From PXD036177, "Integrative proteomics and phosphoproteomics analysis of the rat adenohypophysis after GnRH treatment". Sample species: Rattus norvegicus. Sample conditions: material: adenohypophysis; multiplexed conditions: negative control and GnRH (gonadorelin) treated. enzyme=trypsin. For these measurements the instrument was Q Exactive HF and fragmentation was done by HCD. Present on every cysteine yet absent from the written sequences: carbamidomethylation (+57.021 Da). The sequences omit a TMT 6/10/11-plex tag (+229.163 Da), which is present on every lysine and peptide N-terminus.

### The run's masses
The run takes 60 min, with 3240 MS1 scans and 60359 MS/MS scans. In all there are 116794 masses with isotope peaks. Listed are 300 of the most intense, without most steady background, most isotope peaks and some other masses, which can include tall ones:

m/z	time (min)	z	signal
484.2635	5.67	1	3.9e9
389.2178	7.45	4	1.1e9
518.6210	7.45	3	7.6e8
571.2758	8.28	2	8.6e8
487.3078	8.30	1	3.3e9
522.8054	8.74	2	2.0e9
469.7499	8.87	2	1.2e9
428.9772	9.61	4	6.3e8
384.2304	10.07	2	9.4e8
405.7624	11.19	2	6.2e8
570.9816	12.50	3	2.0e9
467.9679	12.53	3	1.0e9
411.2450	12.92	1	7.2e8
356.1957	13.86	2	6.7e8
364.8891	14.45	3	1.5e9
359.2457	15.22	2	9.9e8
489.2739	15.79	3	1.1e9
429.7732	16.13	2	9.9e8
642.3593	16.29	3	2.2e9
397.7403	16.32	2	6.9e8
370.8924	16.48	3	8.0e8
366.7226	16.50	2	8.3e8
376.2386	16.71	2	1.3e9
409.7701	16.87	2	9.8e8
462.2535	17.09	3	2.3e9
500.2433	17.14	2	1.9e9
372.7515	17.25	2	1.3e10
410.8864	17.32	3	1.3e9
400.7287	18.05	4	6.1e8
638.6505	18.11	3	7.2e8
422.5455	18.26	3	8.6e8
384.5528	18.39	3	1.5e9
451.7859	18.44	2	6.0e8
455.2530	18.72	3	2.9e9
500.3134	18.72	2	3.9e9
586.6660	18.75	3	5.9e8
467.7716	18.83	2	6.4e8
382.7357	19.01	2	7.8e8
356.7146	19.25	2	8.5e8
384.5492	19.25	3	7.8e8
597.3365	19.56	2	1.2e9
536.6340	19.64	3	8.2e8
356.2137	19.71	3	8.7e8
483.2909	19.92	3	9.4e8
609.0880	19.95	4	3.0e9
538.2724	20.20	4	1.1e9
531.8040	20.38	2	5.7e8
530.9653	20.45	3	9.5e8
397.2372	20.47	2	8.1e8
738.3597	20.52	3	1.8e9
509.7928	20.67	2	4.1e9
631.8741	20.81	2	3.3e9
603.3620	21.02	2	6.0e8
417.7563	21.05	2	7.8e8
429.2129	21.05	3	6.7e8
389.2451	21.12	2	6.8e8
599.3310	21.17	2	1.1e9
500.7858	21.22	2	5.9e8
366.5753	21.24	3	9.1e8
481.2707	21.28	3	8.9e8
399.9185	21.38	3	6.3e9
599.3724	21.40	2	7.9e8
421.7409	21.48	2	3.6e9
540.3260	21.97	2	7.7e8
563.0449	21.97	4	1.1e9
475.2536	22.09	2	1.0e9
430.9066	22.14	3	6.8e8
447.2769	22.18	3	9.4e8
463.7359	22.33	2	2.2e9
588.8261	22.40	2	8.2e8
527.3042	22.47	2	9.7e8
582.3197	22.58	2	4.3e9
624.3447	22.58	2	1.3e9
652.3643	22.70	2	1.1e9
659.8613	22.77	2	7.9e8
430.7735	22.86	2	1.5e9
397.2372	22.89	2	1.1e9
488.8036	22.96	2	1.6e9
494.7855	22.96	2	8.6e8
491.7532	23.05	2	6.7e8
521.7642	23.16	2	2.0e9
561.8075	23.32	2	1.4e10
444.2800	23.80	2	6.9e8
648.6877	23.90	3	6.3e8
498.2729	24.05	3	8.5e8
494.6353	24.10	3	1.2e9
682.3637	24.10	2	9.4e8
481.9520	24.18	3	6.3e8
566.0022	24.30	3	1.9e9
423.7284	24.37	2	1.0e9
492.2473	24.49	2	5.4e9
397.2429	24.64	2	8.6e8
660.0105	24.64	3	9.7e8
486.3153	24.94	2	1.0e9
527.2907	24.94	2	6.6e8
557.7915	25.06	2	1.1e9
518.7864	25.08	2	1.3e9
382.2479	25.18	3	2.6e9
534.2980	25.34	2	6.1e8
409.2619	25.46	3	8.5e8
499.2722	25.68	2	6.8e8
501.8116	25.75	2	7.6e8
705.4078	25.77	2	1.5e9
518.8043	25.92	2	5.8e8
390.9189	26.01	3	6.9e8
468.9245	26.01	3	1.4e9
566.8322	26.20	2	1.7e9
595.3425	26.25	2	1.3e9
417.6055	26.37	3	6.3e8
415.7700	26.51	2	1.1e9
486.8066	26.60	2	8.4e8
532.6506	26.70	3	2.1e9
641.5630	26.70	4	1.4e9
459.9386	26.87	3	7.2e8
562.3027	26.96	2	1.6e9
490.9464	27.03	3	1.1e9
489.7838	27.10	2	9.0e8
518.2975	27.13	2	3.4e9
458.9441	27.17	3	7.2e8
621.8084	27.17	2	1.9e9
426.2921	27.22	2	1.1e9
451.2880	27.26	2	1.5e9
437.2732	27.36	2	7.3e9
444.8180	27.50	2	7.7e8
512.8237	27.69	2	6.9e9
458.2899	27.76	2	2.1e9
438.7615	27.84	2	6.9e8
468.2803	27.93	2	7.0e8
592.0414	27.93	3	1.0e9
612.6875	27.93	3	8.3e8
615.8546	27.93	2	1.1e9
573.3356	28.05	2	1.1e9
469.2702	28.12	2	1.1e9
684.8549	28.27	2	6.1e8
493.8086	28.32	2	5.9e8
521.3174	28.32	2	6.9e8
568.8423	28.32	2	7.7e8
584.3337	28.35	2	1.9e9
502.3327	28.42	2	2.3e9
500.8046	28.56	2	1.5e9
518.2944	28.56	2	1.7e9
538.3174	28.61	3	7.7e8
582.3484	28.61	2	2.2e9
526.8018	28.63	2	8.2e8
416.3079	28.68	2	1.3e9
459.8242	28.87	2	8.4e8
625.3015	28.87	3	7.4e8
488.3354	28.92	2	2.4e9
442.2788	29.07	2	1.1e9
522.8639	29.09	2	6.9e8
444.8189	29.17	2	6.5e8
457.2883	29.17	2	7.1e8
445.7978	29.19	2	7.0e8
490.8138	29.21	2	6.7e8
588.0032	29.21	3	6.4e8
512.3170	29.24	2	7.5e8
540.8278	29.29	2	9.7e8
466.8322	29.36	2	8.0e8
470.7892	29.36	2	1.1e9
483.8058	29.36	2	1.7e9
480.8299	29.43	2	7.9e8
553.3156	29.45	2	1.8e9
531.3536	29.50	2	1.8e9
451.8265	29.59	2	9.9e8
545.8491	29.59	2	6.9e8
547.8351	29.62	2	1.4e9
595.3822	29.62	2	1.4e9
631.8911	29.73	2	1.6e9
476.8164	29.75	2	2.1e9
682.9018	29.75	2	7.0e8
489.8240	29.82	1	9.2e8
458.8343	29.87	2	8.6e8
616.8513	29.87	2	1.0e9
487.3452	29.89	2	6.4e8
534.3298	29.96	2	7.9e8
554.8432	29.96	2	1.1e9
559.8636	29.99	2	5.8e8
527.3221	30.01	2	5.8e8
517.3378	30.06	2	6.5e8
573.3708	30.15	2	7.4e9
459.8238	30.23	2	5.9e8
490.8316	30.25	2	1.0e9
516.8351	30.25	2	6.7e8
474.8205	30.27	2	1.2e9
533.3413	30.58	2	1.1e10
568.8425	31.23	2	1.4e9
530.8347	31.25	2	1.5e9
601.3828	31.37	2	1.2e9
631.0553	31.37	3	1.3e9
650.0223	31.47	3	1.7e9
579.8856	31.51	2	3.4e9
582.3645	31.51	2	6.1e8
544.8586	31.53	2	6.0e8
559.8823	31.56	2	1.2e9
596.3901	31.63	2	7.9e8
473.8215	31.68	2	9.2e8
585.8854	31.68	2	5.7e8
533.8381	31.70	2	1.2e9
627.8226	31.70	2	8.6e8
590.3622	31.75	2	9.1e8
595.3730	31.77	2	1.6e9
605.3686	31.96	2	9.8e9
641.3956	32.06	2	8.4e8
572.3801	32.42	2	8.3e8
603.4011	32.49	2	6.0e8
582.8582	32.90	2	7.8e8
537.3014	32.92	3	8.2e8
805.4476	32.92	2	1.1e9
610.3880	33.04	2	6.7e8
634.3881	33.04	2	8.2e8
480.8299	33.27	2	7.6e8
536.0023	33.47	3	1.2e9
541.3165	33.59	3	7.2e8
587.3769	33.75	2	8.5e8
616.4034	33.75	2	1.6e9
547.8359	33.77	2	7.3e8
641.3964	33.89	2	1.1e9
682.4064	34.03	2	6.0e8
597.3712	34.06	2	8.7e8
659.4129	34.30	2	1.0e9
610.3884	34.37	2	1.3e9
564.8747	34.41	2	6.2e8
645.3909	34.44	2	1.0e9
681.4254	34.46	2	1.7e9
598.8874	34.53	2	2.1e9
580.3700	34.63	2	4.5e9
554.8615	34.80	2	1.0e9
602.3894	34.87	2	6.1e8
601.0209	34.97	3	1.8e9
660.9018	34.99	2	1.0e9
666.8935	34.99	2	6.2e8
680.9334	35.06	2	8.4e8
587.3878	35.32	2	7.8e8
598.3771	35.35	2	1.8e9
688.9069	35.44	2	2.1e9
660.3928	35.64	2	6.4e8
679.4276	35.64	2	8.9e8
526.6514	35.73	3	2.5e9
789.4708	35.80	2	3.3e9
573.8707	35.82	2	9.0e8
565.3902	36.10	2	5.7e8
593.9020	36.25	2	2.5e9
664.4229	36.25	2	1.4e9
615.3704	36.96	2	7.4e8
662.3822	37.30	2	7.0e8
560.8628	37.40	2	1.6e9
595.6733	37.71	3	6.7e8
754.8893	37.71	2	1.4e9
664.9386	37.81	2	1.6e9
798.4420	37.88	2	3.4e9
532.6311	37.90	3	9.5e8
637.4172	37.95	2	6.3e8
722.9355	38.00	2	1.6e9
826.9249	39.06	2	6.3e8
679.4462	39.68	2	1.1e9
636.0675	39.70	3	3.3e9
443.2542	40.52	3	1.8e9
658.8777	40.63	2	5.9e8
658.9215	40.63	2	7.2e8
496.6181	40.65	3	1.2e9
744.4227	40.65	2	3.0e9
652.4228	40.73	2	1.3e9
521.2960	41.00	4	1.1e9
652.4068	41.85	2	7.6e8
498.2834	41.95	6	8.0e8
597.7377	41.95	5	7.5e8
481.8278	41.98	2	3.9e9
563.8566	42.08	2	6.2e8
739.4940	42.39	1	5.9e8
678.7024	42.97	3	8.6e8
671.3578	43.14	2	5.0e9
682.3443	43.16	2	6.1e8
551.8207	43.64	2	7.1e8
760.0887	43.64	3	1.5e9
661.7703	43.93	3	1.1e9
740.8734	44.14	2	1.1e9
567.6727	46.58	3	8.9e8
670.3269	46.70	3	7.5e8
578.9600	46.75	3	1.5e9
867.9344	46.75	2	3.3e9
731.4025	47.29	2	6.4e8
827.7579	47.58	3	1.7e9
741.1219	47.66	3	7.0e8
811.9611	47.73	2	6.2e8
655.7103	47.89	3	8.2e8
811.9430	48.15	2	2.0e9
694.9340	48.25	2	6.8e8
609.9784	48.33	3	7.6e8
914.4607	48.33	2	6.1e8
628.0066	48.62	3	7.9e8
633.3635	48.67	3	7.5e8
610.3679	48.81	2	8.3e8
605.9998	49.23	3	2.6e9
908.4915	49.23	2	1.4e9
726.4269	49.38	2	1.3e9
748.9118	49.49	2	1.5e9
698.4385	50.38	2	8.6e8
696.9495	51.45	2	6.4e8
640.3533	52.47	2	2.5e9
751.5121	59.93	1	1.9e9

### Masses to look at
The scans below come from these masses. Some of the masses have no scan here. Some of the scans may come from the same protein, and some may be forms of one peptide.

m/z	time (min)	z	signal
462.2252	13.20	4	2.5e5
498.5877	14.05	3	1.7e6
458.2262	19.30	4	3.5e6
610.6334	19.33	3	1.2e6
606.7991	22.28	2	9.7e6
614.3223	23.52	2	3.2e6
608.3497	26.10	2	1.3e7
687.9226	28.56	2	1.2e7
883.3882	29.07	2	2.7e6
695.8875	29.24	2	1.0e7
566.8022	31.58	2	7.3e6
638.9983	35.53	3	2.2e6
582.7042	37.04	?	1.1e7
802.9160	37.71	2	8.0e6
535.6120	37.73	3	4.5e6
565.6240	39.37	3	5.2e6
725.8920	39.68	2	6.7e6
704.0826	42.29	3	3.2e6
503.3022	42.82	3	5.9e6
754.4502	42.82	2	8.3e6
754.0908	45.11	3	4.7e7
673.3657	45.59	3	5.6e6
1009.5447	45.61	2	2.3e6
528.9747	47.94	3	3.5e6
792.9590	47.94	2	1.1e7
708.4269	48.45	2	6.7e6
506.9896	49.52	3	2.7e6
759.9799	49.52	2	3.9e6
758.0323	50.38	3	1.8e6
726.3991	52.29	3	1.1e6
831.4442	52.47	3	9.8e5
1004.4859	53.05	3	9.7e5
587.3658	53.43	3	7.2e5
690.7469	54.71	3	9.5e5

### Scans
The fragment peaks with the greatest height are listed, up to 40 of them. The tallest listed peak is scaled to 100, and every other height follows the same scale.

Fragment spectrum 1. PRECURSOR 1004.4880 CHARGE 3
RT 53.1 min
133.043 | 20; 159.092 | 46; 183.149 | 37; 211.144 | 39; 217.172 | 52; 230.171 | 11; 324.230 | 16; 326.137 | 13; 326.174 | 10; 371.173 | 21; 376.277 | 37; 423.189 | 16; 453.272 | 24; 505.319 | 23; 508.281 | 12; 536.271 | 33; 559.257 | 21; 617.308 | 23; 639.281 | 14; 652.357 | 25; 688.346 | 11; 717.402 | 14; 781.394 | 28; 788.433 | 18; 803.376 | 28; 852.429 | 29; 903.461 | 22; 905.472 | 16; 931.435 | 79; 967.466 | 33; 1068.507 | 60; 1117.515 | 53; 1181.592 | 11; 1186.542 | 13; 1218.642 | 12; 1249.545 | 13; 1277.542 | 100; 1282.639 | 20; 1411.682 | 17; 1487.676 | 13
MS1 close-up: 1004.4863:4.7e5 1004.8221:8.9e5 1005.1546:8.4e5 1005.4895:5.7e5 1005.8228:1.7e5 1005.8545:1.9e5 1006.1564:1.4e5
Peptide matches: {"NTGDADQWCPLLETLTDAEM[Oxidation]EK": "high"}
Source protein: SWI/SNF-related matrix-associated actin-dependent regulator of chromatin subfamily B member 1 (Smarcb1, A0ABK0KYM1)
Peak labels:
133.043 imm(C(cam))
159.092 imm(W)
183.149 int. PL-CO
211.144 int. PL
230.171 whole tag
324.230 int. PLL
371.173 int. CPL
376.277 y1
453.272 int. PLLE
505.319 y2
617.308 b4
652.357 y3
688.346 b5
717.402 y4-CH4SO
781.394 y4
788.433 y5-CH4SO
803.376 b6
852.429 y5
903.461 y6-CH4SO
931.435 b7
967.466 y6
1068.507 y7
1117.515 b8
1181.592 y8
1218.642 y9-CH4SO
1249.545 a9
1277.542 b9
1282.639 y9
1411.682 y10
1487.676 b11

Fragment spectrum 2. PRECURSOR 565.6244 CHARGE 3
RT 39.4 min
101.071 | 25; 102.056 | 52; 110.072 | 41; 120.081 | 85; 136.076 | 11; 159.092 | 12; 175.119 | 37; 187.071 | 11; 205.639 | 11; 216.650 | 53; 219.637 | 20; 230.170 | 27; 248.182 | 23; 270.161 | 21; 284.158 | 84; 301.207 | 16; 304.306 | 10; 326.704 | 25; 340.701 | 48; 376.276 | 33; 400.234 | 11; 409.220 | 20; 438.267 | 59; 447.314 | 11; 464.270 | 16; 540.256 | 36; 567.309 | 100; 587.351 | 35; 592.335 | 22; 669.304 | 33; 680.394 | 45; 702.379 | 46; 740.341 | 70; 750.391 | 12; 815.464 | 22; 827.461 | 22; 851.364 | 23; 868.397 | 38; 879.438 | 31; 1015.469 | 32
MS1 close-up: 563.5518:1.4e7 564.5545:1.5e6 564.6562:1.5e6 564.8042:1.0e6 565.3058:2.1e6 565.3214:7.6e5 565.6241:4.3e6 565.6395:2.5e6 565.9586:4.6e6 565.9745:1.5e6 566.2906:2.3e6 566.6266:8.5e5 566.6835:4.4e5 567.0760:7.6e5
Peptide matches: {"AHELFQAEMFSR": "high"}
Source protein: Spectrin repeat containing nuclear envelope protein 1 (Syne1, A0ABK0LEP2)
Peak labels:
101.071 imm(Q)
102.056 imm(E)
110.072 imm(H)
120.081 imm(F)
175.119 y1
219.637 b2²⁺
230.170 whole tag
284.158 b3²⁺
301.207 b1
340.701 b4²⁺
409.220 y3
438.267 b2
540.256 y4
567.309 b3
669.304 y5
680.394 b4
740.341 y6
827.461 b5
868.397 y7
1015.469 y8
Another precursor seems to contribute: YAQTGEIDGELLR, charge 3, m/z 565.31; its peaks: b2 464.270, y5 587.351, y6 702.379, y7 815.464, b6 879.438

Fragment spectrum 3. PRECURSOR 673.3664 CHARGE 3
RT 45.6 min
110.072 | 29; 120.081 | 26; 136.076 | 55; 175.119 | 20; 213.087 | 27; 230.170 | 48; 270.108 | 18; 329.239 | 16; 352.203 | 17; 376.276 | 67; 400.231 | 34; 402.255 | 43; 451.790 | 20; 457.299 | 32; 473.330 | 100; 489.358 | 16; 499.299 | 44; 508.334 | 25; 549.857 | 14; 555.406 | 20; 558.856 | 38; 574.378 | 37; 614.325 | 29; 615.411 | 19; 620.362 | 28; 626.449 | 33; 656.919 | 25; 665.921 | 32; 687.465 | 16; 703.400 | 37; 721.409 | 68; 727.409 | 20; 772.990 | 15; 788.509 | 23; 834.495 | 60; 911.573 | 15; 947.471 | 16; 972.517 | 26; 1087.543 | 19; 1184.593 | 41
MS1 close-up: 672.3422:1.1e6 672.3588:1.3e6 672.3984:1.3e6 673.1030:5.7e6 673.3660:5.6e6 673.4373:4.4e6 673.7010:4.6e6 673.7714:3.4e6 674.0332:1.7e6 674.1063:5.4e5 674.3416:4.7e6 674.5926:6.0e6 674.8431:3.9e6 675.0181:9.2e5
Peptide matches: {"VQYTLPDGSTLDVGPAR": "high"}
Source protein: a variant or close relative of Alpha-centractin (Actr1a, P85515)
Peak labels:
136.076 imm(Y)
175.119 y1
213.087 int. PD
230.170 whole tag
270.108 int. PDG
329.239 b1
400.231 y4
457.299 b2
499.299 y5
614.325 y6
620.362 b3
703.400 b4-H2O
721.409 b4
727.409 y7
834.495 b5
972.517 y10
1087.543 y11
1184.593 y12

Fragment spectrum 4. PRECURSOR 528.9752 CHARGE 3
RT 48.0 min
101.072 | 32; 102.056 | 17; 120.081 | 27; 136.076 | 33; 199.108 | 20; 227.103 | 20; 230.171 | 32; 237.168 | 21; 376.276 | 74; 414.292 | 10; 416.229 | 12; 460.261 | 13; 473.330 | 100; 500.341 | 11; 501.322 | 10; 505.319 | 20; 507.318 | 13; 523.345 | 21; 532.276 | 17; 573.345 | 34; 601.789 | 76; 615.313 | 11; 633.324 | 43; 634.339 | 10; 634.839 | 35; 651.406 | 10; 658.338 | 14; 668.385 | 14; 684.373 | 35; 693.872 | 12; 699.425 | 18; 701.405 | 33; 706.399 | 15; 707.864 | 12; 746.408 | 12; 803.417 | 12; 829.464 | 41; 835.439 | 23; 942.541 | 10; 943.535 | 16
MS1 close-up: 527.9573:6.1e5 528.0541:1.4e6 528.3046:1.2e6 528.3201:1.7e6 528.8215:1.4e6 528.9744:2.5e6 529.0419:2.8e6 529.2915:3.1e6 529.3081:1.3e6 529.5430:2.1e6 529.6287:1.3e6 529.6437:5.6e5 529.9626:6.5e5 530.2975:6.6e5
Peptide matches: {"TLFDEVQFK": "high"}
Source protein: Spectrin repeat containing nuclear envelope protein 1 (Syne1, A0ABK0LEP2)
Peak labels:
101.072 imm(Q)
102.056 imm(E)
120.081 imm(F)
230.171 whole tag
376.276 y1
523.345 y2
651.406 y3
706.399 b4
835.439 b5

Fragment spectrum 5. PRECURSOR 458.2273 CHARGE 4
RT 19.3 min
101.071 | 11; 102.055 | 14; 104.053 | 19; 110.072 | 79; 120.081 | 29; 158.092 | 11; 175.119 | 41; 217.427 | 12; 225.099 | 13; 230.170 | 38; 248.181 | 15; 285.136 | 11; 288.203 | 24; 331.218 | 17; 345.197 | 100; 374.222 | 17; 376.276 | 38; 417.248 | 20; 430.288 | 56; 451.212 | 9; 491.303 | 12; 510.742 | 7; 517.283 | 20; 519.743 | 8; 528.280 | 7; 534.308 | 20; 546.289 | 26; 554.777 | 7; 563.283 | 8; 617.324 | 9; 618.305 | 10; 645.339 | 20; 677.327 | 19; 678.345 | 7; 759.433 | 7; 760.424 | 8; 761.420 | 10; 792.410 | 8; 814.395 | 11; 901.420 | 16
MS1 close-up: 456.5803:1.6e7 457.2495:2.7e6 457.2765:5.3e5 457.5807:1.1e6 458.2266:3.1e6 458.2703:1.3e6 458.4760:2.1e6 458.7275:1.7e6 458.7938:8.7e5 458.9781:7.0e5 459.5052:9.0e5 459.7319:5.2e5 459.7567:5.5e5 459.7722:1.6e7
Peptide matches: {"TEGQFHSHMEELR": "high"}
Source protein: Spectrin repeat containing nuclear envelope protein 1 (Syne1, A0ABK0LEP2)
Peak labels:
101.071 imm(Q)
102.055 imm(E)
104.053 imm(M)
110.072 imm(H)
120.081 imm(F)
158.092 y1-NH3
175.119 y1
225.099 int. HS
230.170 whole tag
285.136 int. FH
288.203 y2
331.218 b1
417.248 y3
451.212 y7²⁺
510.742 y8-H2O²⁺
517.283 b3
519.743 y8²⁺
528.280 y4-H2O
546.289 y4
645.339 b4
677.327 y5
792.410 b5
814.395 y6
901.420 y7

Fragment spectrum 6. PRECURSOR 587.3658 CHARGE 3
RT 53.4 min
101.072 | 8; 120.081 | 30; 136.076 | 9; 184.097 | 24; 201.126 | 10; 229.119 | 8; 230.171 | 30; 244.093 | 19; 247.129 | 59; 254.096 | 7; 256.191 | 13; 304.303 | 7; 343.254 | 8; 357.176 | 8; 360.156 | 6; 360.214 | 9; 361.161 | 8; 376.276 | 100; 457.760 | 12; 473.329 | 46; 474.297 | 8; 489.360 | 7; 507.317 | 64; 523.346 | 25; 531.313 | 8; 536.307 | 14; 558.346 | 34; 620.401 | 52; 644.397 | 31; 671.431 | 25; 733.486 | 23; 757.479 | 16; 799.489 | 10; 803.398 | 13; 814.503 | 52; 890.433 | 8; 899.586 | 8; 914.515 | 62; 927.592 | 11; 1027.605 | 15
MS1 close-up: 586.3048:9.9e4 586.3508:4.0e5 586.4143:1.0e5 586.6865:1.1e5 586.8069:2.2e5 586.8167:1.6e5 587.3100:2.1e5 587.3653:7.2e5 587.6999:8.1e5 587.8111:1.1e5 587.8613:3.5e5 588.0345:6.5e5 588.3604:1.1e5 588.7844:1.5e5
Peptide matches: {"LSQIQDILLMK": "high"}
Source protein: Spectrin repeat containing nuclear envelope protein 1 (Syne1, A0ABK0LEP2)
Peak labels:
101.072 imm(Q)
201.126 int. DI-CO
229.119 int. DI
230.171 whole tag
244.093 int. QD
343.254 b1
357.176 int. IQD
376.276 y1
507.317 y2
558.346 b3
620.401 y3
671.431 b4
733.486 y4
799.489 b5
914.515 b6
1027.605 b7

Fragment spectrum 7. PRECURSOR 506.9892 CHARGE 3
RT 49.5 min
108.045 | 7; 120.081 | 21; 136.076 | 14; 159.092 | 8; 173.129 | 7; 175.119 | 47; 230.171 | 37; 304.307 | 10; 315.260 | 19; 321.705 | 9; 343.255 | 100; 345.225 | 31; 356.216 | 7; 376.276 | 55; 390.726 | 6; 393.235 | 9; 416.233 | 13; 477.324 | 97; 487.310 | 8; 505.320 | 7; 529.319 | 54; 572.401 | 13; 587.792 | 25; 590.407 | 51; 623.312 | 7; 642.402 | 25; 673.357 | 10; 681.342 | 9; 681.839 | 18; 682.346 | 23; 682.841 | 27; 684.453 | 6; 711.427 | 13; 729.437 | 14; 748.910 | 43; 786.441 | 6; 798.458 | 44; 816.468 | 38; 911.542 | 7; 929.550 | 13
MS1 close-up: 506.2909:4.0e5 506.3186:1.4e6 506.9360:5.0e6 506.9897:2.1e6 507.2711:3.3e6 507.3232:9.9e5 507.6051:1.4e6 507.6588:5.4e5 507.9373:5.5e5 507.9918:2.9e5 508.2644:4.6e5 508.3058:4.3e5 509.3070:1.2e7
Peptide matches: {"GELLSSLLTK": "high"}
Source protein: Spectrin repeat containing nuclear envelope protein 1 (Syne1, A0ABK0LEP2)
Peak labels:
230.171 whole tag
356.216 int. ELL
376.276 y1
416.233 b2
477.324 y2
487.310 y7-NH3²⁺
529.319 b3
572.401 y3-H2O
590.407 y3
642.402 b4
711.427 b5-H2O
729.437 b5
798.458 b6-H2O
816.468 b6
911.542 b7-H2O
929.550 b7

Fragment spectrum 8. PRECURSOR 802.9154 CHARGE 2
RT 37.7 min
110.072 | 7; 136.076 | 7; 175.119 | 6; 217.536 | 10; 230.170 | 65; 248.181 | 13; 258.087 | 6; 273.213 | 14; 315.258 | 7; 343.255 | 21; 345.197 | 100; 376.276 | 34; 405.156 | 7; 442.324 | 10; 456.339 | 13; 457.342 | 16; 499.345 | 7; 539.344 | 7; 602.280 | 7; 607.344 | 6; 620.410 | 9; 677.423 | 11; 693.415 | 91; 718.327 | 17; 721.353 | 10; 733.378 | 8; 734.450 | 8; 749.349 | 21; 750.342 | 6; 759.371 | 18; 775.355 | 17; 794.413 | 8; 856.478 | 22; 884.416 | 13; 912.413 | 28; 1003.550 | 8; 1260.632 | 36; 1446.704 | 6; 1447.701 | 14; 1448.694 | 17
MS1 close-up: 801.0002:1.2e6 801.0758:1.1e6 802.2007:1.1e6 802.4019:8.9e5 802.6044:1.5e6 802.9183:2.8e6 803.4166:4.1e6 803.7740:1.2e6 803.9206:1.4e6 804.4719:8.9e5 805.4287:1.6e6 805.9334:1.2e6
Peptide matches: {"DPCFYPGYK": "high"}
Source protein: Ectonucleoside triphosphate diphosphohydrolase 1 (Entpd1, P97687)
Peak labels:
136.076 imm(Y)
230.170 whole tag
345.197 b1
376.276 y1
539.344 y2
602.280 b3
693.415 y4
721.353 a4
749.349 b4
856.478 y5
884.416 a5
912.413 b5
1003.550 y6
1260.632 y8

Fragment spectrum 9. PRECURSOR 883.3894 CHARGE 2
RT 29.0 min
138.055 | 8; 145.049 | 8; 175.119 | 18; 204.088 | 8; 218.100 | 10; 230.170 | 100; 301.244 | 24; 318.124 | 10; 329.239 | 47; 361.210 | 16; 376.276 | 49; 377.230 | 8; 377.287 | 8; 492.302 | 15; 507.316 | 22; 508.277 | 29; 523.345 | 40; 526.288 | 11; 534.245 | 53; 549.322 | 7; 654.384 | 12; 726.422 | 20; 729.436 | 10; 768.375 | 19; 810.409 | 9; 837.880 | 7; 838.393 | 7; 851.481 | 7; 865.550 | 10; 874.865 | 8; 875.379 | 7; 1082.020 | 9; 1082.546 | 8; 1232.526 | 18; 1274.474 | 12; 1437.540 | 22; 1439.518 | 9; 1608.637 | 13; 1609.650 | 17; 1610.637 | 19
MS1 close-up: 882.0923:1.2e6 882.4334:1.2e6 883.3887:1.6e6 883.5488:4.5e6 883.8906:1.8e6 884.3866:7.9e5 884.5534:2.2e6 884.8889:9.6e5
Peptide matches: {"VYGTCFCDQACR": "high"}
Source protein: Similar to RPE-spondin (Predicted) (Sbspon, A6JFC0)
Peak labels:
175.119 y1
230.170 whole tag
301.244 a1
318.124 y2-NH3
329.239 b1
492.302 b2
534.245 y4
549.322 b3
810.409 b5
874.865 p-NH3²⁺
1232.526 b8
1274.474 y10
1437.540 y11

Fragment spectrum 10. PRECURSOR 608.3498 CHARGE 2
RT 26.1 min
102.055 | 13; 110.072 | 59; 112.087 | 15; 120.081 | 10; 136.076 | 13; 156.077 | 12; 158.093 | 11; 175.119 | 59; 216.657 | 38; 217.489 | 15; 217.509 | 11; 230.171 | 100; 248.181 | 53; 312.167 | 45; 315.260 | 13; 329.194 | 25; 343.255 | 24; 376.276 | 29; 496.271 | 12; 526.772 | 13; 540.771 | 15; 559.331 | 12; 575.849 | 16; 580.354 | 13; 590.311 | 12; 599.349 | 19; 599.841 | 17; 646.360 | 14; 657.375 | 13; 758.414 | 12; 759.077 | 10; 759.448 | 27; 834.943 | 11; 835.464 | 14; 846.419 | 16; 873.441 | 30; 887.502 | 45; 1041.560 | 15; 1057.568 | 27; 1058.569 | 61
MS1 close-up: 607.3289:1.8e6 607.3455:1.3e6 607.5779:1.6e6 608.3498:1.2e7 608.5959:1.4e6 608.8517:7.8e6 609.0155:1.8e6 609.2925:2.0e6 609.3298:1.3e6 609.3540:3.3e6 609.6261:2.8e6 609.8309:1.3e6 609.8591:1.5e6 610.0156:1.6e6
Peptide matches: {"LSESLQPGR": "high"}
Source protein: Spectrin repeat containing nuclear envelope protein 1 (Syne1, A0ABK0LEP2)
Peak labels:
102.055 imm(E)
112.087 imm(R-NH3)
158.093 y1-NH3
175.119 y1
230.171 whole tag
312.167 y3-NH3
315.260 a1
329.194 y3
343.255 b1
559.331 b3
599.349 p-H2O²⁺
599.841 p-NH3²⁺
646.360 b4
657.375 y6
759.448 b5
873.441 y8
887.502 b6

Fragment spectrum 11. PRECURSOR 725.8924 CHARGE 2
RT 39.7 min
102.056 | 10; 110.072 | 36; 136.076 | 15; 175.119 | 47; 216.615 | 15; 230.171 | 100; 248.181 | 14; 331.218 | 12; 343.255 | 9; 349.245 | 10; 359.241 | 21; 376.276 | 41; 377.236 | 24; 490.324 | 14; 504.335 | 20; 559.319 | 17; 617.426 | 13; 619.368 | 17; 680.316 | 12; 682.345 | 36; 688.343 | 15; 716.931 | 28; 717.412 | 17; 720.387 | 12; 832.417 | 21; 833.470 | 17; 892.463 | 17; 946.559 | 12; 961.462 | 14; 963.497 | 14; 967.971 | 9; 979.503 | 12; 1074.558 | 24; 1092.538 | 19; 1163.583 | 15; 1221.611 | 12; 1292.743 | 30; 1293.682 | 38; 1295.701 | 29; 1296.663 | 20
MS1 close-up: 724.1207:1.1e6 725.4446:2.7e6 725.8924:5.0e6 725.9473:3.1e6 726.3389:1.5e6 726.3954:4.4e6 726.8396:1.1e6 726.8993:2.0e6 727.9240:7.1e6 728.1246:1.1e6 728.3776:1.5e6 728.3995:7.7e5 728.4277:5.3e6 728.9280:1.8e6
Peptide matches: {"FLEGSEAEALR": "high"}
Source protein: Spectrin repeat containing nuclear envelope protein 1 (Syne1, A0ABK0LEP2)
Peak labels:
102.056 imm(E)
175.119 y1
230.171 whole tag
349.245 a1
359.241 y3
377.236 b1
490.324 b2
559.319 y5
619.368 b3
832.417 y8
892.463 b6
961.462 y9
963.497 b7
1092.538 b8
1163.583 b9

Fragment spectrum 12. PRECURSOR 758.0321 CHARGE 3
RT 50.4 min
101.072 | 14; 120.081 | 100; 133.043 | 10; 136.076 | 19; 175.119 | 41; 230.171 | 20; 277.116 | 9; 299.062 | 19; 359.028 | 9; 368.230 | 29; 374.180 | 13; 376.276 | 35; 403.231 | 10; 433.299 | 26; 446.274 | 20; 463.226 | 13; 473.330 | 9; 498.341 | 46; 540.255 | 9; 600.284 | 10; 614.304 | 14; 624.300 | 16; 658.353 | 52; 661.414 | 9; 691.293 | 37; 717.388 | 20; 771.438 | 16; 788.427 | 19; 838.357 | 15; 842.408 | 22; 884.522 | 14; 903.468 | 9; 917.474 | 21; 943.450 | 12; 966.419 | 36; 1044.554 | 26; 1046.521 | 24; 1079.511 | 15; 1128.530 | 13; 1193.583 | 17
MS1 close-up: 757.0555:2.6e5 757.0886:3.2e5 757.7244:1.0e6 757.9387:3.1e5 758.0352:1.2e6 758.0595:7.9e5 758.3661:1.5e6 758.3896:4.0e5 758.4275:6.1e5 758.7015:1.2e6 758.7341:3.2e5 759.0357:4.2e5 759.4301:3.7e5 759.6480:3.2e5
Peptide matches: {"ADDCFQLFEEASQVVER": "high"}
Source protein: Spectrin repeat containing nuclear envelope protein 1 (Syne1, A0ABK0LEP2)
Peak labels:
101.072 imm(Q)
120.081 imm(F)
133.043 imm(C(cam))
175.119 y1
230.171 whole tag
403.231 y3
691.293 b4
717.388 y6
788.427 y7
838.357 b5
917.474 y8
966.419 b6
1046.521 y9
1079.511 b7
1193.583 y10

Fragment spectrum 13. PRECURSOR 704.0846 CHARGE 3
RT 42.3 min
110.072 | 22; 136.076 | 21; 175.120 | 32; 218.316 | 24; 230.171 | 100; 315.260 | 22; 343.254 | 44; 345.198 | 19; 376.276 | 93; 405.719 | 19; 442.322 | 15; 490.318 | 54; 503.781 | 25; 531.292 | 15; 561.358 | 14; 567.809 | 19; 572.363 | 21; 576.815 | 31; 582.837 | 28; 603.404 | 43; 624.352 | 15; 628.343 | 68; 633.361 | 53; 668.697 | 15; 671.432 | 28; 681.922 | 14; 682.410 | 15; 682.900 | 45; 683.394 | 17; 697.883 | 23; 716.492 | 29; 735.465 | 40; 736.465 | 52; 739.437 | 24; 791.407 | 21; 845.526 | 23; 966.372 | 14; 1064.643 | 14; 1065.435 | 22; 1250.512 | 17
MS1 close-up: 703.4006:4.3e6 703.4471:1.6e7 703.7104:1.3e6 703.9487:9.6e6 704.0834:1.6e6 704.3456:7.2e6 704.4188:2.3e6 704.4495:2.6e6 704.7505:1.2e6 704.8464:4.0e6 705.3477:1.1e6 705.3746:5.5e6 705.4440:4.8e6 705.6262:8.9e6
Peptide matches: {"QVHESLTQLELINK": "high"}
Source protein: Spectrin repeat containing nuclear envelope protein 1 (Syne1, A0ABK0LEP2)
Peak labels:
110.072 imm(H)
230.171 whole tag
376.276 y1
405.719 b5²⁺
490.318 y2
503.781 b7-H2O²⁺
567.809 b8-H2O²⁺
576.815 b8²⁺
603.404 y3
624.352 b9-H2O²⁺
633.361 b9²⁺
697.883 b10²⁺
716.492 y4
845.526 y5

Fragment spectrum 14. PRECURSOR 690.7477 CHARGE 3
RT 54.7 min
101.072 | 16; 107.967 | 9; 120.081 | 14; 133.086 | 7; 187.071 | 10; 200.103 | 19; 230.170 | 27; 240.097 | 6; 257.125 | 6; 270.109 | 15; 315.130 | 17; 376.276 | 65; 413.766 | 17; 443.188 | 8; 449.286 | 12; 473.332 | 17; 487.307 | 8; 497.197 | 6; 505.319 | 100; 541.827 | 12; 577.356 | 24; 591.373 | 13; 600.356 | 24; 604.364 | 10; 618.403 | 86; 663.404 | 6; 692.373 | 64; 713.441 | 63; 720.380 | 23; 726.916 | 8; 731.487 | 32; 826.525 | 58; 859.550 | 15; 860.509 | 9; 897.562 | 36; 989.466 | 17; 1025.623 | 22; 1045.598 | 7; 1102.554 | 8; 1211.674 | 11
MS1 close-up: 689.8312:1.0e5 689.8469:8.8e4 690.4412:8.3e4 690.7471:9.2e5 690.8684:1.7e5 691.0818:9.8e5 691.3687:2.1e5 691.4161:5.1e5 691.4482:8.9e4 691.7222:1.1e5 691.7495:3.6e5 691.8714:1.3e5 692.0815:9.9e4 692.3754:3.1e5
Peptide matches: {"IEQIIAQGEQLIEK": "high"}
Source protein: Spectrin repeat containing nuclear envelope protein 1 (Syne1, A0ABK0LEP2)
Peak labels:
101.072 imm(Q)
187.071 int. GE
200.103 int. AQ
230.170 whole tag
257.125 int. AQG
315.130 int. QGE
376.276 y1
443.188 int. QGEQ
487.307 y2-H2O
505.319 y2
600.356 b3
618.403 y3
713.441 b4
731.487 y4
826.525 b5
859.550 y5
897.562 b6
1025.623 b7
1211.674 b9

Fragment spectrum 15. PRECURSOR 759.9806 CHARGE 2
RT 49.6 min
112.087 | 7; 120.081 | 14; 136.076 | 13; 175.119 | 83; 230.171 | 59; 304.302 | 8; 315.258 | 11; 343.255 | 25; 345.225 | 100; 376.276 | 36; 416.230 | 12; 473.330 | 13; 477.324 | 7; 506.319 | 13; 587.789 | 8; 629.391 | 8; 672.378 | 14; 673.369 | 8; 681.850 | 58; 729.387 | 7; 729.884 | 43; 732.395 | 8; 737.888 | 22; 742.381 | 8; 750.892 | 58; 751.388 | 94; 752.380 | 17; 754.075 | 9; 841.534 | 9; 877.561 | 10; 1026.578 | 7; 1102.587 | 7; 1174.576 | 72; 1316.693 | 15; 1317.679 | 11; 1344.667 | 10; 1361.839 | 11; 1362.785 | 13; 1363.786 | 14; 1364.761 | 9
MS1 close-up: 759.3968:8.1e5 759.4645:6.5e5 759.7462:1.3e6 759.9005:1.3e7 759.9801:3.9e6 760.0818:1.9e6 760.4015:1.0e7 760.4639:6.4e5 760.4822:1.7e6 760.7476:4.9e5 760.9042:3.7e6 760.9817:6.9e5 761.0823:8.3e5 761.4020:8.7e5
Same neutral mass as scan 7, in a different charge state and at about the same time. Recurring here: scan 7's b2, y1 and y2.
Peptide matches: {"GELLSSLLTK": "fairly high"}
Source protein: Spectrin repeat containing nuclear envelope protein 1 (Syne1, A0ABK0LEP2)
Peak labels:
230.171 whole tag
376.276 y1
416.230 b2
477.324 y2
877.561 y6

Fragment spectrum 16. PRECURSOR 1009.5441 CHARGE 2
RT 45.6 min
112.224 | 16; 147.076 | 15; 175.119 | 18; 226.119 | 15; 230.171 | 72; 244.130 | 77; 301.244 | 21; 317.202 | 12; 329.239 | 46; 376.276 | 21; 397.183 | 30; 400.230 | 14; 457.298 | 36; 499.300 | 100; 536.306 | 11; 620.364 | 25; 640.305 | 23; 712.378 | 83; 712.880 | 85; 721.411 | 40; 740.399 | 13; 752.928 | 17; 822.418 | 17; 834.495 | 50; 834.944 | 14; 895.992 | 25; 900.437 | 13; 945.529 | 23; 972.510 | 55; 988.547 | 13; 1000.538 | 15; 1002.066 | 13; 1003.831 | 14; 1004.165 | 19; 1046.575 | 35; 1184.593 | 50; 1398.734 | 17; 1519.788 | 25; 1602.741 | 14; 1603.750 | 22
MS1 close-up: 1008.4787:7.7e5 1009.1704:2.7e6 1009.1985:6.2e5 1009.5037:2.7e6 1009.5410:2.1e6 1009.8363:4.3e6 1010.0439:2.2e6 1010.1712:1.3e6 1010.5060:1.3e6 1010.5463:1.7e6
The same neutral mass as scan 3, at another charge and at about the same time. Recurring here: that scan's b3, b4, b5, y1, y4, y5, y10 and y12.
Peptide matches: {"VQYTLPDGSTLDVGPAR": "high"}
Source protein: a variant or close relative of Alpha-centractin (Actr1a, P85515)
Peak labels:
175.119 y1
226.119 int. GPA
230.171 whole tag
301.244 a1
329.239 b1
400.230 y4
457.298 b2
499.300 y5
620.364 b3
721.411 b4
834.495 b5
972.510 y10
1000.538 p-H2O²⁺
1046.575 b7
1184.593 y12
1398.734 y14
1519.788 b12

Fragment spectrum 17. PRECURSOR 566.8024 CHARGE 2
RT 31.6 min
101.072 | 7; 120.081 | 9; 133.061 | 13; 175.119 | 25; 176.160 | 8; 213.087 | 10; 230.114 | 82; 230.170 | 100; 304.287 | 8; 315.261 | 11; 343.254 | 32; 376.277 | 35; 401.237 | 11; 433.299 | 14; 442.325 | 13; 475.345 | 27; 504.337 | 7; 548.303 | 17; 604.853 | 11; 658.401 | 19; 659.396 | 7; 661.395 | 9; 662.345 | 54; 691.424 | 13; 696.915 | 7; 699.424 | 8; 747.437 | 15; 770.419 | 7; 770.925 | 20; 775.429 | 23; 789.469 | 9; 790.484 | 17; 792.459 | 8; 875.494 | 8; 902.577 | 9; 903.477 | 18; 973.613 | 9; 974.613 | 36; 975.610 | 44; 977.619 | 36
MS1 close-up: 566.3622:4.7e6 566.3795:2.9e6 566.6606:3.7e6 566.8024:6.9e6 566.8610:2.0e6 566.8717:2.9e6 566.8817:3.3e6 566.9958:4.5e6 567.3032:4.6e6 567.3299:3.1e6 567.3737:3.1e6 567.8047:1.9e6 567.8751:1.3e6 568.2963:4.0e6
Peptide matches: {"GNFNIQPN": "high"}
Source protein: NADH-cytochrome b5 reductase 1 (Cyb5r1, Q5EB81)
Peak labels:
101.072 imm(Q)
120.081 imm(F)
133.061 y1
213.087 y2-NH3
230.114 y2
230.170 whole tag
401.237 b2
548.303 b3
662.345 b4
747.437 a5
775.429 b5
875.494 a6
903.477 b6

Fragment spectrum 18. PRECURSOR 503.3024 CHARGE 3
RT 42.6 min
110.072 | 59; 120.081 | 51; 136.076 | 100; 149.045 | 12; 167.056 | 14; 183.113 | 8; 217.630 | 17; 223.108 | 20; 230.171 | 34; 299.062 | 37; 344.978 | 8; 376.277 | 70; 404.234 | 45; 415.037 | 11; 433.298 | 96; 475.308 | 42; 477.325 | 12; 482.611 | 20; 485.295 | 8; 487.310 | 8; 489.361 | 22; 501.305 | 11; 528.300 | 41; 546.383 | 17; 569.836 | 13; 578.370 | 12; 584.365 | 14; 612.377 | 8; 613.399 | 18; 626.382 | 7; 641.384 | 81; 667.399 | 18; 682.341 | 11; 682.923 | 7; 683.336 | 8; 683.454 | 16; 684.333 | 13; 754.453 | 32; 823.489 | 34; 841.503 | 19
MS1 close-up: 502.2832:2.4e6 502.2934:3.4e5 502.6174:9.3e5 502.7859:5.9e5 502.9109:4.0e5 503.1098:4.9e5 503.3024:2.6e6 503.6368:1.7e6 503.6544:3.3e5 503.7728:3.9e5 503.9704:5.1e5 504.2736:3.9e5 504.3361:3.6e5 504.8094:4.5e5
Peptide matches: {"GPSGLLSYAGK": "high"}
Source protein: NADH-cytochrome b5 reductase 1 (Cyb5r1, Q5EB81)
Peak labels:
136.076 imm(Y)
230.171 whole tag
376.277 y1
433.298 y2
487.310 y3-NH3
528.300 b4
641.384 b5
667.399 y4
754.453 p²⁺
823.489 b7-H2O
841.503 b7

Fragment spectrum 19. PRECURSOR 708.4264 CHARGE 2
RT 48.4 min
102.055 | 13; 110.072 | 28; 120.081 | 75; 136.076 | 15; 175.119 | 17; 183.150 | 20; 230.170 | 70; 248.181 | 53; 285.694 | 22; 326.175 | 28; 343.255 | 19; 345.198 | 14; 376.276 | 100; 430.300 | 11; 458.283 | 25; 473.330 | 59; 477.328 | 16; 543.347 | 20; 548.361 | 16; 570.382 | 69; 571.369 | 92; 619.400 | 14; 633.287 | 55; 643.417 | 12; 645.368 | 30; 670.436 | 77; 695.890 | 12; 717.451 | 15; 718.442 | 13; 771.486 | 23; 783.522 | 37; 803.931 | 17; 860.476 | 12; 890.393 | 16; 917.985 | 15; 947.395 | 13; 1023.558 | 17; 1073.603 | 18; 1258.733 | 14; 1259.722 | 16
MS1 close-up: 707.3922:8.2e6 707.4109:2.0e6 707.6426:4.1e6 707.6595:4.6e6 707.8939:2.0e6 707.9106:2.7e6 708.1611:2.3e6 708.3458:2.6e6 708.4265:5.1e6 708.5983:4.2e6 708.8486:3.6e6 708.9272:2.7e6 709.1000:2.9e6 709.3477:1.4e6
Peptide matches: {"LSLLDSVVGQR": "fairly high"}
Source protein: Spectrin repeat containing nuclear envelope protein 1 (Syne1, A0ABK0LEP2)
Peak labels:
175.119 y1
230.170 whole tag
343.255 b1
645.368 y6
771.486 b5
1073.603 y10
Another precursor seems to contribute: ECNPCGCTGSEVSSVFIFPPK, charge 4, m/z 708.35; its peaks: y1 376.276, y2 473.330, y3 570.382, b3 633.287, y4 717.451, b6 947.395

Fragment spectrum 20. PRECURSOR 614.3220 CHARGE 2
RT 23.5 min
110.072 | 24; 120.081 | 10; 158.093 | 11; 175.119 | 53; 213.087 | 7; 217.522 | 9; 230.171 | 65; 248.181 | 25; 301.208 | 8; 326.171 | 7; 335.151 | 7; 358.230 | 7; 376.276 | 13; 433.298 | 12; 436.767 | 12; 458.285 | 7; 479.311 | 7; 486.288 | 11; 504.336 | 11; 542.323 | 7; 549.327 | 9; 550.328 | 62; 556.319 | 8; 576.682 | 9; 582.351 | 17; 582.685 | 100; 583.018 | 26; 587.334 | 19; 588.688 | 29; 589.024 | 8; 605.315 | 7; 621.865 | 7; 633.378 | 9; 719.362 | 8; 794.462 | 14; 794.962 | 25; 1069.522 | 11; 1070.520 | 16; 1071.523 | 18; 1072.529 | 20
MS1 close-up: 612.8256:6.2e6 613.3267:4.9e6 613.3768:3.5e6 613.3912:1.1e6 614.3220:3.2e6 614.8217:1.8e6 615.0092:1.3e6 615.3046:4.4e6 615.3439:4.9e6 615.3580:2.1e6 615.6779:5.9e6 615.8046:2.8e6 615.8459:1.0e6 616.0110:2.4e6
Peptide matches: {"AVSTTFGCR": "fairly high"}
Source protein: Disco-interacting protein 2 homolog A (Dip2a, F1LZ43)
Peak labels:
120.081 imm(F)
158.093 y1-NH3
175.119 y1
230.171 whole tag
301.208 b1
335.151 y2
605.315 p-H2O²⁺

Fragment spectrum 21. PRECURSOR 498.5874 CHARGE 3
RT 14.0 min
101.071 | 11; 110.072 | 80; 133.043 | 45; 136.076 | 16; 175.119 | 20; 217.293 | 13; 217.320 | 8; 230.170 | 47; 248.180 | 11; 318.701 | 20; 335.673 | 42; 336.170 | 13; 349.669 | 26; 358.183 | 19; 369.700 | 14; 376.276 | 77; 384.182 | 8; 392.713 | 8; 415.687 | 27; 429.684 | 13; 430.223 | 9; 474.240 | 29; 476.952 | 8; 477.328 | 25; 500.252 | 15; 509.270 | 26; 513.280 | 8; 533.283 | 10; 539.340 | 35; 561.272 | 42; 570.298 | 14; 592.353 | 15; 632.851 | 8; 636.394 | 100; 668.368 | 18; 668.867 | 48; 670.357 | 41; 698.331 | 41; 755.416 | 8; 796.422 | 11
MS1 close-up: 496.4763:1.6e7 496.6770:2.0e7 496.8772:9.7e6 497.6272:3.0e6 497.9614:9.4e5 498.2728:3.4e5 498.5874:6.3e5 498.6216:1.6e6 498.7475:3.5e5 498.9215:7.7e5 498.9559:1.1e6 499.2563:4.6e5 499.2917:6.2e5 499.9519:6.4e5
Peptide matches: {"EDSHCPYK": "high"}
Source protein: EGF domain-specific O-linked N-acetylglucosamine transferase (Eogt, Q5NDL0)
Peak labels:
110.072 imm(H)
133.043 imm(C(cam))
136.076 imm(Y)
230.170 whole tag
318.701 y3²⁺
349.669 b4²⁺
376.276 y1
429.684 b5²⁺
474.240 b2
533.283 a3
539.340 y2
561.272 b3
636.394 y3
698.331 b4
796.422 y4

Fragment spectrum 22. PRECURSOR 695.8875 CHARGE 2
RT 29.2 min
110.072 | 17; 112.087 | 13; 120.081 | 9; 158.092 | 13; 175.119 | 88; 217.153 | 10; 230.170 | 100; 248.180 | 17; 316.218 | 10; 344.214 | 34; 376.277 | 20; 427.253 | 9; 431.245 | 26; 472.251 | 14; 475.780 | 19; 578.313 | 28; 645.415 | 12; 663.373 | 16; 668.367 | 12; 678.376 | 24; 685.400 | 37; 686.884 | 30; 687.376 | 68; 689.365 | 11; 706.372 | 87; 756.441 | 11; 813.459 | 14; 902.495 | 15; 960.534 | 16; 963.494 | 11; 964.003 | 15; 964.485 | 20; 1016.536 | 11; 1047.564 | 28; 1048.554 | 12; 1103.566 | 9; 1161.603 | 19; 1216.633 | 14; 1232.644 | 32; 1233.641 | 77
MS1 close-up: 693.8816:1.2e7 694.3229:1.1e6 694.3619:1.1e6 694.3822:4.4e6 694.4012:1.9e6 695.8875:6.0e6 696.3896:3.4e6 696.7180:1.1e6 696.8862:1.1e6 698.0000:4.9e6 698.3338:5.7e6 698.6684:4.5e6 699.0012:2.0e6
Peptide matches: {"NSFQPVNSLR": "high"}
Source protein: RNA-binding protein 5 (Rbm5, B2GV05)
Peak labels:
112.087 imm(R-NH3)
120.081 imm(F)
158.092 y1-NH3
175.119 y1
230.170 whole tag
316.218 a1
344.214 b1
431.245 b2
472.251 y4-NH3
578.313 b3
668.367 y6-NH3
678.376 a4
685.400 y6
686.884 p-H2O²⁺
687.376 p-NH3²⁺
706.372 b4
813.459 y7
902.495 b6
960.534 y8
1016.536 b7
1047.564 y9
1103.566 b8

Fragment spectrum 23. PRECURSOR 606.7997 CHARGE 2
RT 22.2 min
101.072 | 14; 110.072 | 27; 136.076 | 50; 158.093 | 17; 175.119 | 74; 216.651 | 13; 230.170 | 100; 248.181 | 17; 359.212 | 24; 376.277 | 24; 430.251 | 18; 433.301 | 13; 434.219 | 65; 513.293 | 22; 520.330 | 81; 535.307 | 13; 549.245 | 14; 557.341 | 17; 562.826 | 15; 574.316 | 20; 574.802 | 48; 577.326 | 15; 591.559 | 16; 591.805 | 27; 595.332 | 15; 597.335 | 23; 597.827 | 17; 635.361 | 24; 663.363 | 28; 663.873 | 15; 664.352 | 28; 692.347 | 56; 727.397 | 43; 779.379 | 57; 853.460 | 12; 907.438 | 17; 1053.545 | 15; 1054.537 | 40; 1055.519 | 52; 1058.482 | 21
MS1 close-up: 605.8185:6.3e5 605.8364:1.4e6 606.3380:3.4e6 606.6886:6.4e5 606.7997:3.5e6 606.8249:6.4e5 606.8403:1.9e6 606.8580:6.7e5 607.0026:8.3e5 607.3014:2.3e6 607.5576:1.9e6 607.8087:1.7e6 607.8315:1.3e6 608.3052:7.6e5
Peptide matches: {"SFAEDQMR": "high"}
Source protein: Spectrin repeat containing nuclear envelope protein 1 (Syne1, A0ABK0LEP2)
Peak labels:
101.072 imm(Q)
158.093 y1-NH3
175.119 y1
230.170 whole tag
434.219 y3
535.307 b3
549.245 y4
664.352 b4
779.379 b5
907.438 b6

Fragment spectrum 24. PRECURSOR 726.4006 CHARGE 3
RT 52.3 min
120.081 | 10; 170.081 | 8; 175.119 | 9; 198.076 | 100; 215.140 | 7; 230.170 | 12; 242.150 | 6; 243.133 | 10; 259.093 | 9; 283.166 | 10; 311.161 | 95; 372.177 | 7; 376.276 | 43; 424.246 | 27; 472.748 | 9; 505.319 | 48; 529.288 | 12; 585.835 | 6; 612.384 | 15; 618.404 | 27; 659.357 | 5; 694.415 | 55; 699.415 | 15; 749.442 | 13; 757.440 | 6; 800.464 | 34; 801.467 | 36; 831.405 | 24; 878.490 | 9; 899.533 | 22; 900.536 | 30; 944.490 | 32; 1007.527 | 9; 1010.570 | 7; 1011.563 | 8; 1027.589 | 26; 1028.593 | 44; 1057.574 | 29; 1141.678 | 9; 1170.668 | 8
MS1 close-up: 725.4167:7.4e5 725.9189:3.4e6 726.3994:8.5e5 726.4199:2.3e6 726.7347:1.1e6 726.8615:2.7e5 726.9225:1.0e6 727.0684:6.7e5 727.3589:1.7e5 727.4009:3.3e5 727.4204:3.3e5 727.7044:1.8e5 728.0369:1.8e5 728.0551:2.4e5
Peptide matches: {"VSQN[Deamidated]GDILIEEMIEK": "fairly high"}
Source protein: Spectrin repeat containing nuclear envelope protein 1 (Syne1, A0ABK0LEP2)
Peak labels:
230.170 whole tag
372.177 int. IEE
376.276 y1
505.319 y2
618.404 y3
659.357 b4
749.442 y4
831.405 b6
878.490 y5
944.490 b7
1007.527 y6
1057.574 b8
1170.668 b9

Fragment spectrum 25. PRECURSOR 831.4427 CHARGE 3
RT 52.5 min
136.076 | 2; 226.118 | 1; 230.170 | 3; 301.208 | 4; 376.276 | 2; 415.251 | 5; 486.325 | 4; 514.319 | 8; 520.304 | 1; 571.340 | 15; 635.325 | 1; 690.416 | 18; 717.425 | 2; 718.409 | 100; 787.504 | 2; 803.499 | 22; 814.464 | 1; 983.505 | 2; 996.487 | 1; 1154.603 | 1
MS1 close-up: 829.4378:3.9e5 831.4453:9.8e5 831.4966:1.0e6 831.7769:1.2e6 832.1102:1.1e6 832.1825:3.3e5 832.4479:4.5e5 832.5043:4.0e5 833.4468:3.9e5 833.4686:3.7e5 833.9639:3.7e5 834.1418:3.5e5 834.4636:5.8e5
Peptide matches: {"TQVFYDILEPQNYEFK": "low"}
Source protein: Family with sequence similarity 151, member B (Fam151b, A0ABZ3NNM5), if the peptide is right
Peak labels:
136.076 imm(Y)
230.170 whole tag
376.276 y1
983.505 b6
1154.603 y7

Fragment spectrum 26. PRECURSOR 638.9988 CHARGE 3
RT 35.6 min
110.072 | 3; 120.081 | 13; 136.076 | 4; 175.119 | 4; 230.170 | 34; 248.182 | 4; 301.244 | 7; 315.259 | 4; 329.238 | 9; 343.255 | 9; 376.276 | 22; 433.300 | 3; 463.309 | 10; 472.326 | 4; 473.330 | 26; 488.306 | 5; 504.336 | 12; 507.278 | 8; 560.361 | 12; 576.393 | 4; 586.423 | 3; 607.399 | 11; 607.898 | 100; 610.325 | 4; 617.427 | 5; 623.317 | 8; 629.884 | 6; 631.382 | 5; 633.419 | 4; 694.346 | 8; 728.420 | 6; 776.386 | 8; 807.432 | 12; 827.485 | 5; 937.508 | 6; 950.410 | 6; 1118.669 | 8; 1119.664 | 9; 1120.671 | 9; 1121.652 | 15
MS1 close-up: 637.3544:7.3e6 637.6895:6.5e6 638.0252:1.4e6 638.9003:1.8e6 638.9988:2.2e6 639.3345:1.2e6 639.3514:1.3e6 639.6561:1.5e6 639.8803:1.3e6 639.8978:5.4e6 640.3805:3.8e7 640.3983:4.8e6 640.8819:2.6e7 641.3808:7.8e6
Peptide matches: {"AMSQEFSCQIQK": "fairly high"}
Source protein: Spectrin repeat containing nuclear envelope protein 1 (Syne1, A0ABK0LEP2)
Peak labels:
120.081 imm(F)
230.170 whole tag
376.276 y1
504.336 y2
617.427 y3
776.386 b5

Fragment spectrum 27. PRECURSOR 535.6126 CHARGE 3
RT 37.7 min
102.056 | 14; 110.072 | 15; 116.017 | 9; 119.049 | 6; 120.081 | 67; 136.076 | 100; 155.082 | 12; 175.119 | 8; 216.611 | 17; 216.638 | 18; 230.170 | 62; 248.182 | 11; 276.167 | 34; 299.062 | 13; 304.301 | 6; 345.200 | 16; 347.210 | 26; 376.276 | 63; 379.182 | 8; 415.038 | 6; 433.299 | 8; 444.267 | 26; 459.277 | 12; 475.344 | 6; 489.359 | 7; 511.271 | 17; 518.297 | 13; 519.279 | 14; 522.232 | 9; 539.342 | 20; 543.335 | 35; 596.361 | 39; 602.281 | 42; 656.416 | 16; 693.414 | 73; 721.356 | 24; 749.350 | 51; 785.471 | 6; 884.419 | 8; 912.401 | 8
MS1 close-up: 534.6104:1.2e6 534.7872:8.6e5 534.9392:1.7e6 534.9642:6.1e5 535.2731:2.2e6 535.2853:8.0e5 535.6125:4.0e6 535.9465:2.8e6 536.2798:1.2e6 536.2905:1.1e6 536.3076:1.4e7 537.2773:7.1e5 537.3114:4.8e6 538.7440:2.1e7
Same neutral mass as scan 8, at another charge and at about the same time. Shared peaks include that scan's b1, b3, b4, y1, y2 and y4.
Peptide matches: {"DPCFYPGYK": "high"}
Source protein: Ectonucleoside triphosphate diphosphohydrolase 1 (Entpd1, P97687)
Peak labels:
120.081 imm(F)
136.076 imm(Y)
155.082 int. PG
230.170 whole tag
345.200 b1
347.210 y4²⁺
376.276 y1
539.342 y2
596.361 y3
602.281 b3
693.414 y4
721.356 a4
749.350 b4

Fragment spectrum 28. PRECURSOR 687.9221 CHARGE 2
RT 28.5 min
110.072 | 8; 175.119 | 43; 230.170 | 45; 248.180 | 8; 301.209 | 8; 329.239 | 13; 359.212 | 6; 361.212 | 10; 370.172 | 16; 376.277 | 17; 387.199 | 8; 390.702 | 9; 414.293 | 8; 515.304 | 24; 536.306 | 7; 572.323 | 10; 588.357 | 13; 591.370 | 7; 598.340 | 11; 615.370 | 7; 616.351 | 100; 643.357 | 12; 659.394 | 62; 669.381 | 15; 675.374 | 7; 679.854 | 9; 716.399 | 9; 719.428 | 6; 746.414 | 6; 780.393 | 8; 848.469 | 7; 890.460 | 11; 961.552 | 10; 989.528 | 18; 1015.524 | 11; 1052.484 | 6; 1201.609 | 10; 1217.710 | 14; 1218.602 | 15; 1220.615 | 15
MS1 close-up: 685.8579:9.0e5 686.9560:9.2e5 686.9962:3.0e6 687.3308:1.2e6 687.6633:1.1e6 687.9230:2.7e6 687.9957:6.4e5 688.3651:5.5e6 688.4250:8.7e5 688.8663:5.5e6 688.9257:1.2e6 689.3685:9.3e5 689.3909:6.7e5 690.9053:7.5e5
Peptide matches: {"ALLEQSQK": "fairly high"}
Source protein: RAB6-interacting golgin (Gorab, B1H222)
Peak labels:
230.170 whole tag
301.209 b1
376.277 y1
414.293 b2
591.370 y3
719.428 y4
848.469 y5
961.552 y6
Another precursor seems to contribute: MSNLASGVPDR, charge 2, m/z 688.37; its peaks: y1 175.119, y3 387.199, b4 675.374, b5 746.414, b7 890.460, b8 989.528, y10 1015.524, b10 1201.609

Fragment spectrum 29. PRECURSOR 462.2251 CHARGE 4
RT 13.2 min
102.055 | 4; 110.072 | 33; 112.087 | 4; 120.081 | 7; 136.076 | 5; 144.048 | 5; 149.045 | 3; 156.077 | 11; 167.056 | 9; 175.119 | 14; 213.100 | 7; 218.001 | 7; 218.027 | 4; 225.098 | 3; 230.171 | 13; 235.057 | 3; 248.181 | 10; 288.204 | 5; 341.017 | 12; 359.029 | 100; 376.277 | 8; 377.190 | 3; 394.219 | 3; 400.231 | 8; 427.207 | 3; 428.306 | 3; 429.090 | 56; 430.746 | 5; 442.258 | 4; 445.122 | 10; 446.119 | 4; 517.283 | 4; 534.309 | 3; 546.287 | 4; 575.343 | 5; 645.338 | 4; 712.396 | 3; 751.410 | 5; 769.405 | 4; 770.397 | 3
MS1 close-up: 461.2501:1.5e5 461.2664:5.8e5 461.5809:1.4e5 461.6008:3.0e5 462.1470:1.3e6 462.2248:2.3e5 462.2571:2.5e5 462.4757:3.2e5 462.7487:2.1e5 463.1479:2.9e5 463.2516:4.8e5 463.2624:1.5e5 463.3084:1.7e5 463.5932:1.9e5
Against scan 5, the neutral mass is about 15.99 Da heavier. Recurring here: scan 5's b3, b4, y1, y2 and y4.
Peptide matches: {"TEGQFHSHM[Oxidation]EELR": "fairly high"}
Source protein: Spectrin repeat containing nuclear envelope protein 1 (Syne1, A0ABK0LEP2)
Peak labels:
102.055 imm(E)
110.072 imm(H)
112.087 imm(R-NH3)
120.081 imm(F)
175.119 y1
230.171 whole tag
288.204 y2
517.283 b3
546.287 y4
645.338 b4

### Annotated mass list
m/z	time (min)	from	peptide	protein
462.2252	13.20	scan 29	TEGQFHSHM[Oxidation]EELR	Syne1
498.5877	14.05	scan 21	EDSHCPYK	Eogt
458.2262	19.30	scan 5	TEGQFHSHMEELR	Syne1
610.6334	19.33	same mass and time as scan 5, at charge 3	TEGQFHSHMEELR	Syne1
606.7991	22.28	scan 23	SFAEDQMR	Syne1
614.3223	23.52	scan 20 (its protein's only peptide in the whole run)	AVSTTFGCR	Dip2a (rests on one peptide)
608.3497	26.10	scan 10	LSESLQPGR	Syne1
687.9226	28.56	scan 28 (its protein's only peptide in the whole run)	ALLEQSQK	Gorab (rests on one peptide)
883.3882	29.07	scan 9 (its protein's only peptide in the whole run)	VYGTCFCDQACR	Sbspon (rests on one peptide)
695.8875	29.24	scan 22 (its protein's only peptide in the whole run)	NSFQPVNSLR	Rbm5 (rests on one peptide)
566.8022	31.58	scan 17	GNFNIQPN	Cyb5r1
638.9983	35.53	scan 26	AMSQEFSCQIQK	Syne1
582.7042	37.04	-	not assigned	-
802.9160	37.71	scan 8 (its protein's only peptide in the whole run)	DPCFYPGYK	Entpd1 (rests on one peptide)
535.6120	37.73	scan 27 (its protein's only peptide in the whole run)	DPCFYPGYK	Entpd1 (rests on one peptide)
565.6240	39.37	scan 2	AHELFQAEMFSR	Syne1
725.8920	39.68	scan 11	FLEGSEAEALR	Syne1
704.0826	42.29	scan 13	QVHESLTQLELINK	Syne1
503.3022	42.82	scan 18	GPSGLLSYAGK	Cyb5r1
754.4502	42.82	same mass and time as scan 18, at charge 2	GPSGLLSYAGK	Cyb5r1
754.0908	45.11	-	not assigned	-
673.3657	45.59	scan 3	VQYTLPDGSTLDVGPAR	a variant or close relative of Actr1a
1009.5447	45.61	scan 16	VQYTLPDGSTLDVGPAR	a variant or close relative of Actr1a
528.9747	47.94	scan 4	TLFDEVQFK	Syne1
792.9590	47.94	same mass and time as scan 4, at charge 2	TLFDEVQFK	Syne1
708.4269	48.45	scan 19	LSLLDSVVGQR	Syne1
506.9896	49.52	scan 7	GELLSSLLTK	Syne1
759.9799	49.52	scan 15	GELLSSLLTK	Syne1
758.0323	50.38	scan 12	ADDCFQLFEEASQVVER	Syne1
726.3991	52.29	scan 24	VSQN[Deamidated]GDILIEEMIEK	Syne1
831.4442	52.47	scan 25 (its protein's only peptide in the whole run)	TQVFYDILEPQNYEFK (uncertain)	Fam151b, if the peptide is right (rests on one peptide)
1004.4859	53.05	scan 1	NTGDADQWCPLLETLTDAEM[Oxidation]EK	Smarcb1
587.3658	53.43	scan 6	LSQIQDILLMK	Syne1
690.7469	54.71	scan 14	IEQIIAQGEQLIEK	Syne1

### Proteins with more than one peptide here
- Scans 2, 4, 5, 6, 7, 10, 11, 12, 13, 14, 15, 19, 23, 24, 26 and 29: 14 peptides of Spectrin repeat containing nuclear envelope protein 1 (Syne1, A0ABK0LEP2). These scans cover residues 1834-1850, 2652-2662, 3116-3125, 3765-3775, 5029-5041, 5413-5424, 5989-5997, 6292-6299, 6468-6478, 7499-7510, 7605-7613, 7806-7820, 8051-8064 and 8166-8179 of its 8820 residues.
- Scans 17 and 18: 2 peptides of NADH-cytochrome b5 reductase 1 (Cyb5r1, Q5EB81). These scans cover residues 148-166 of its 305 residues.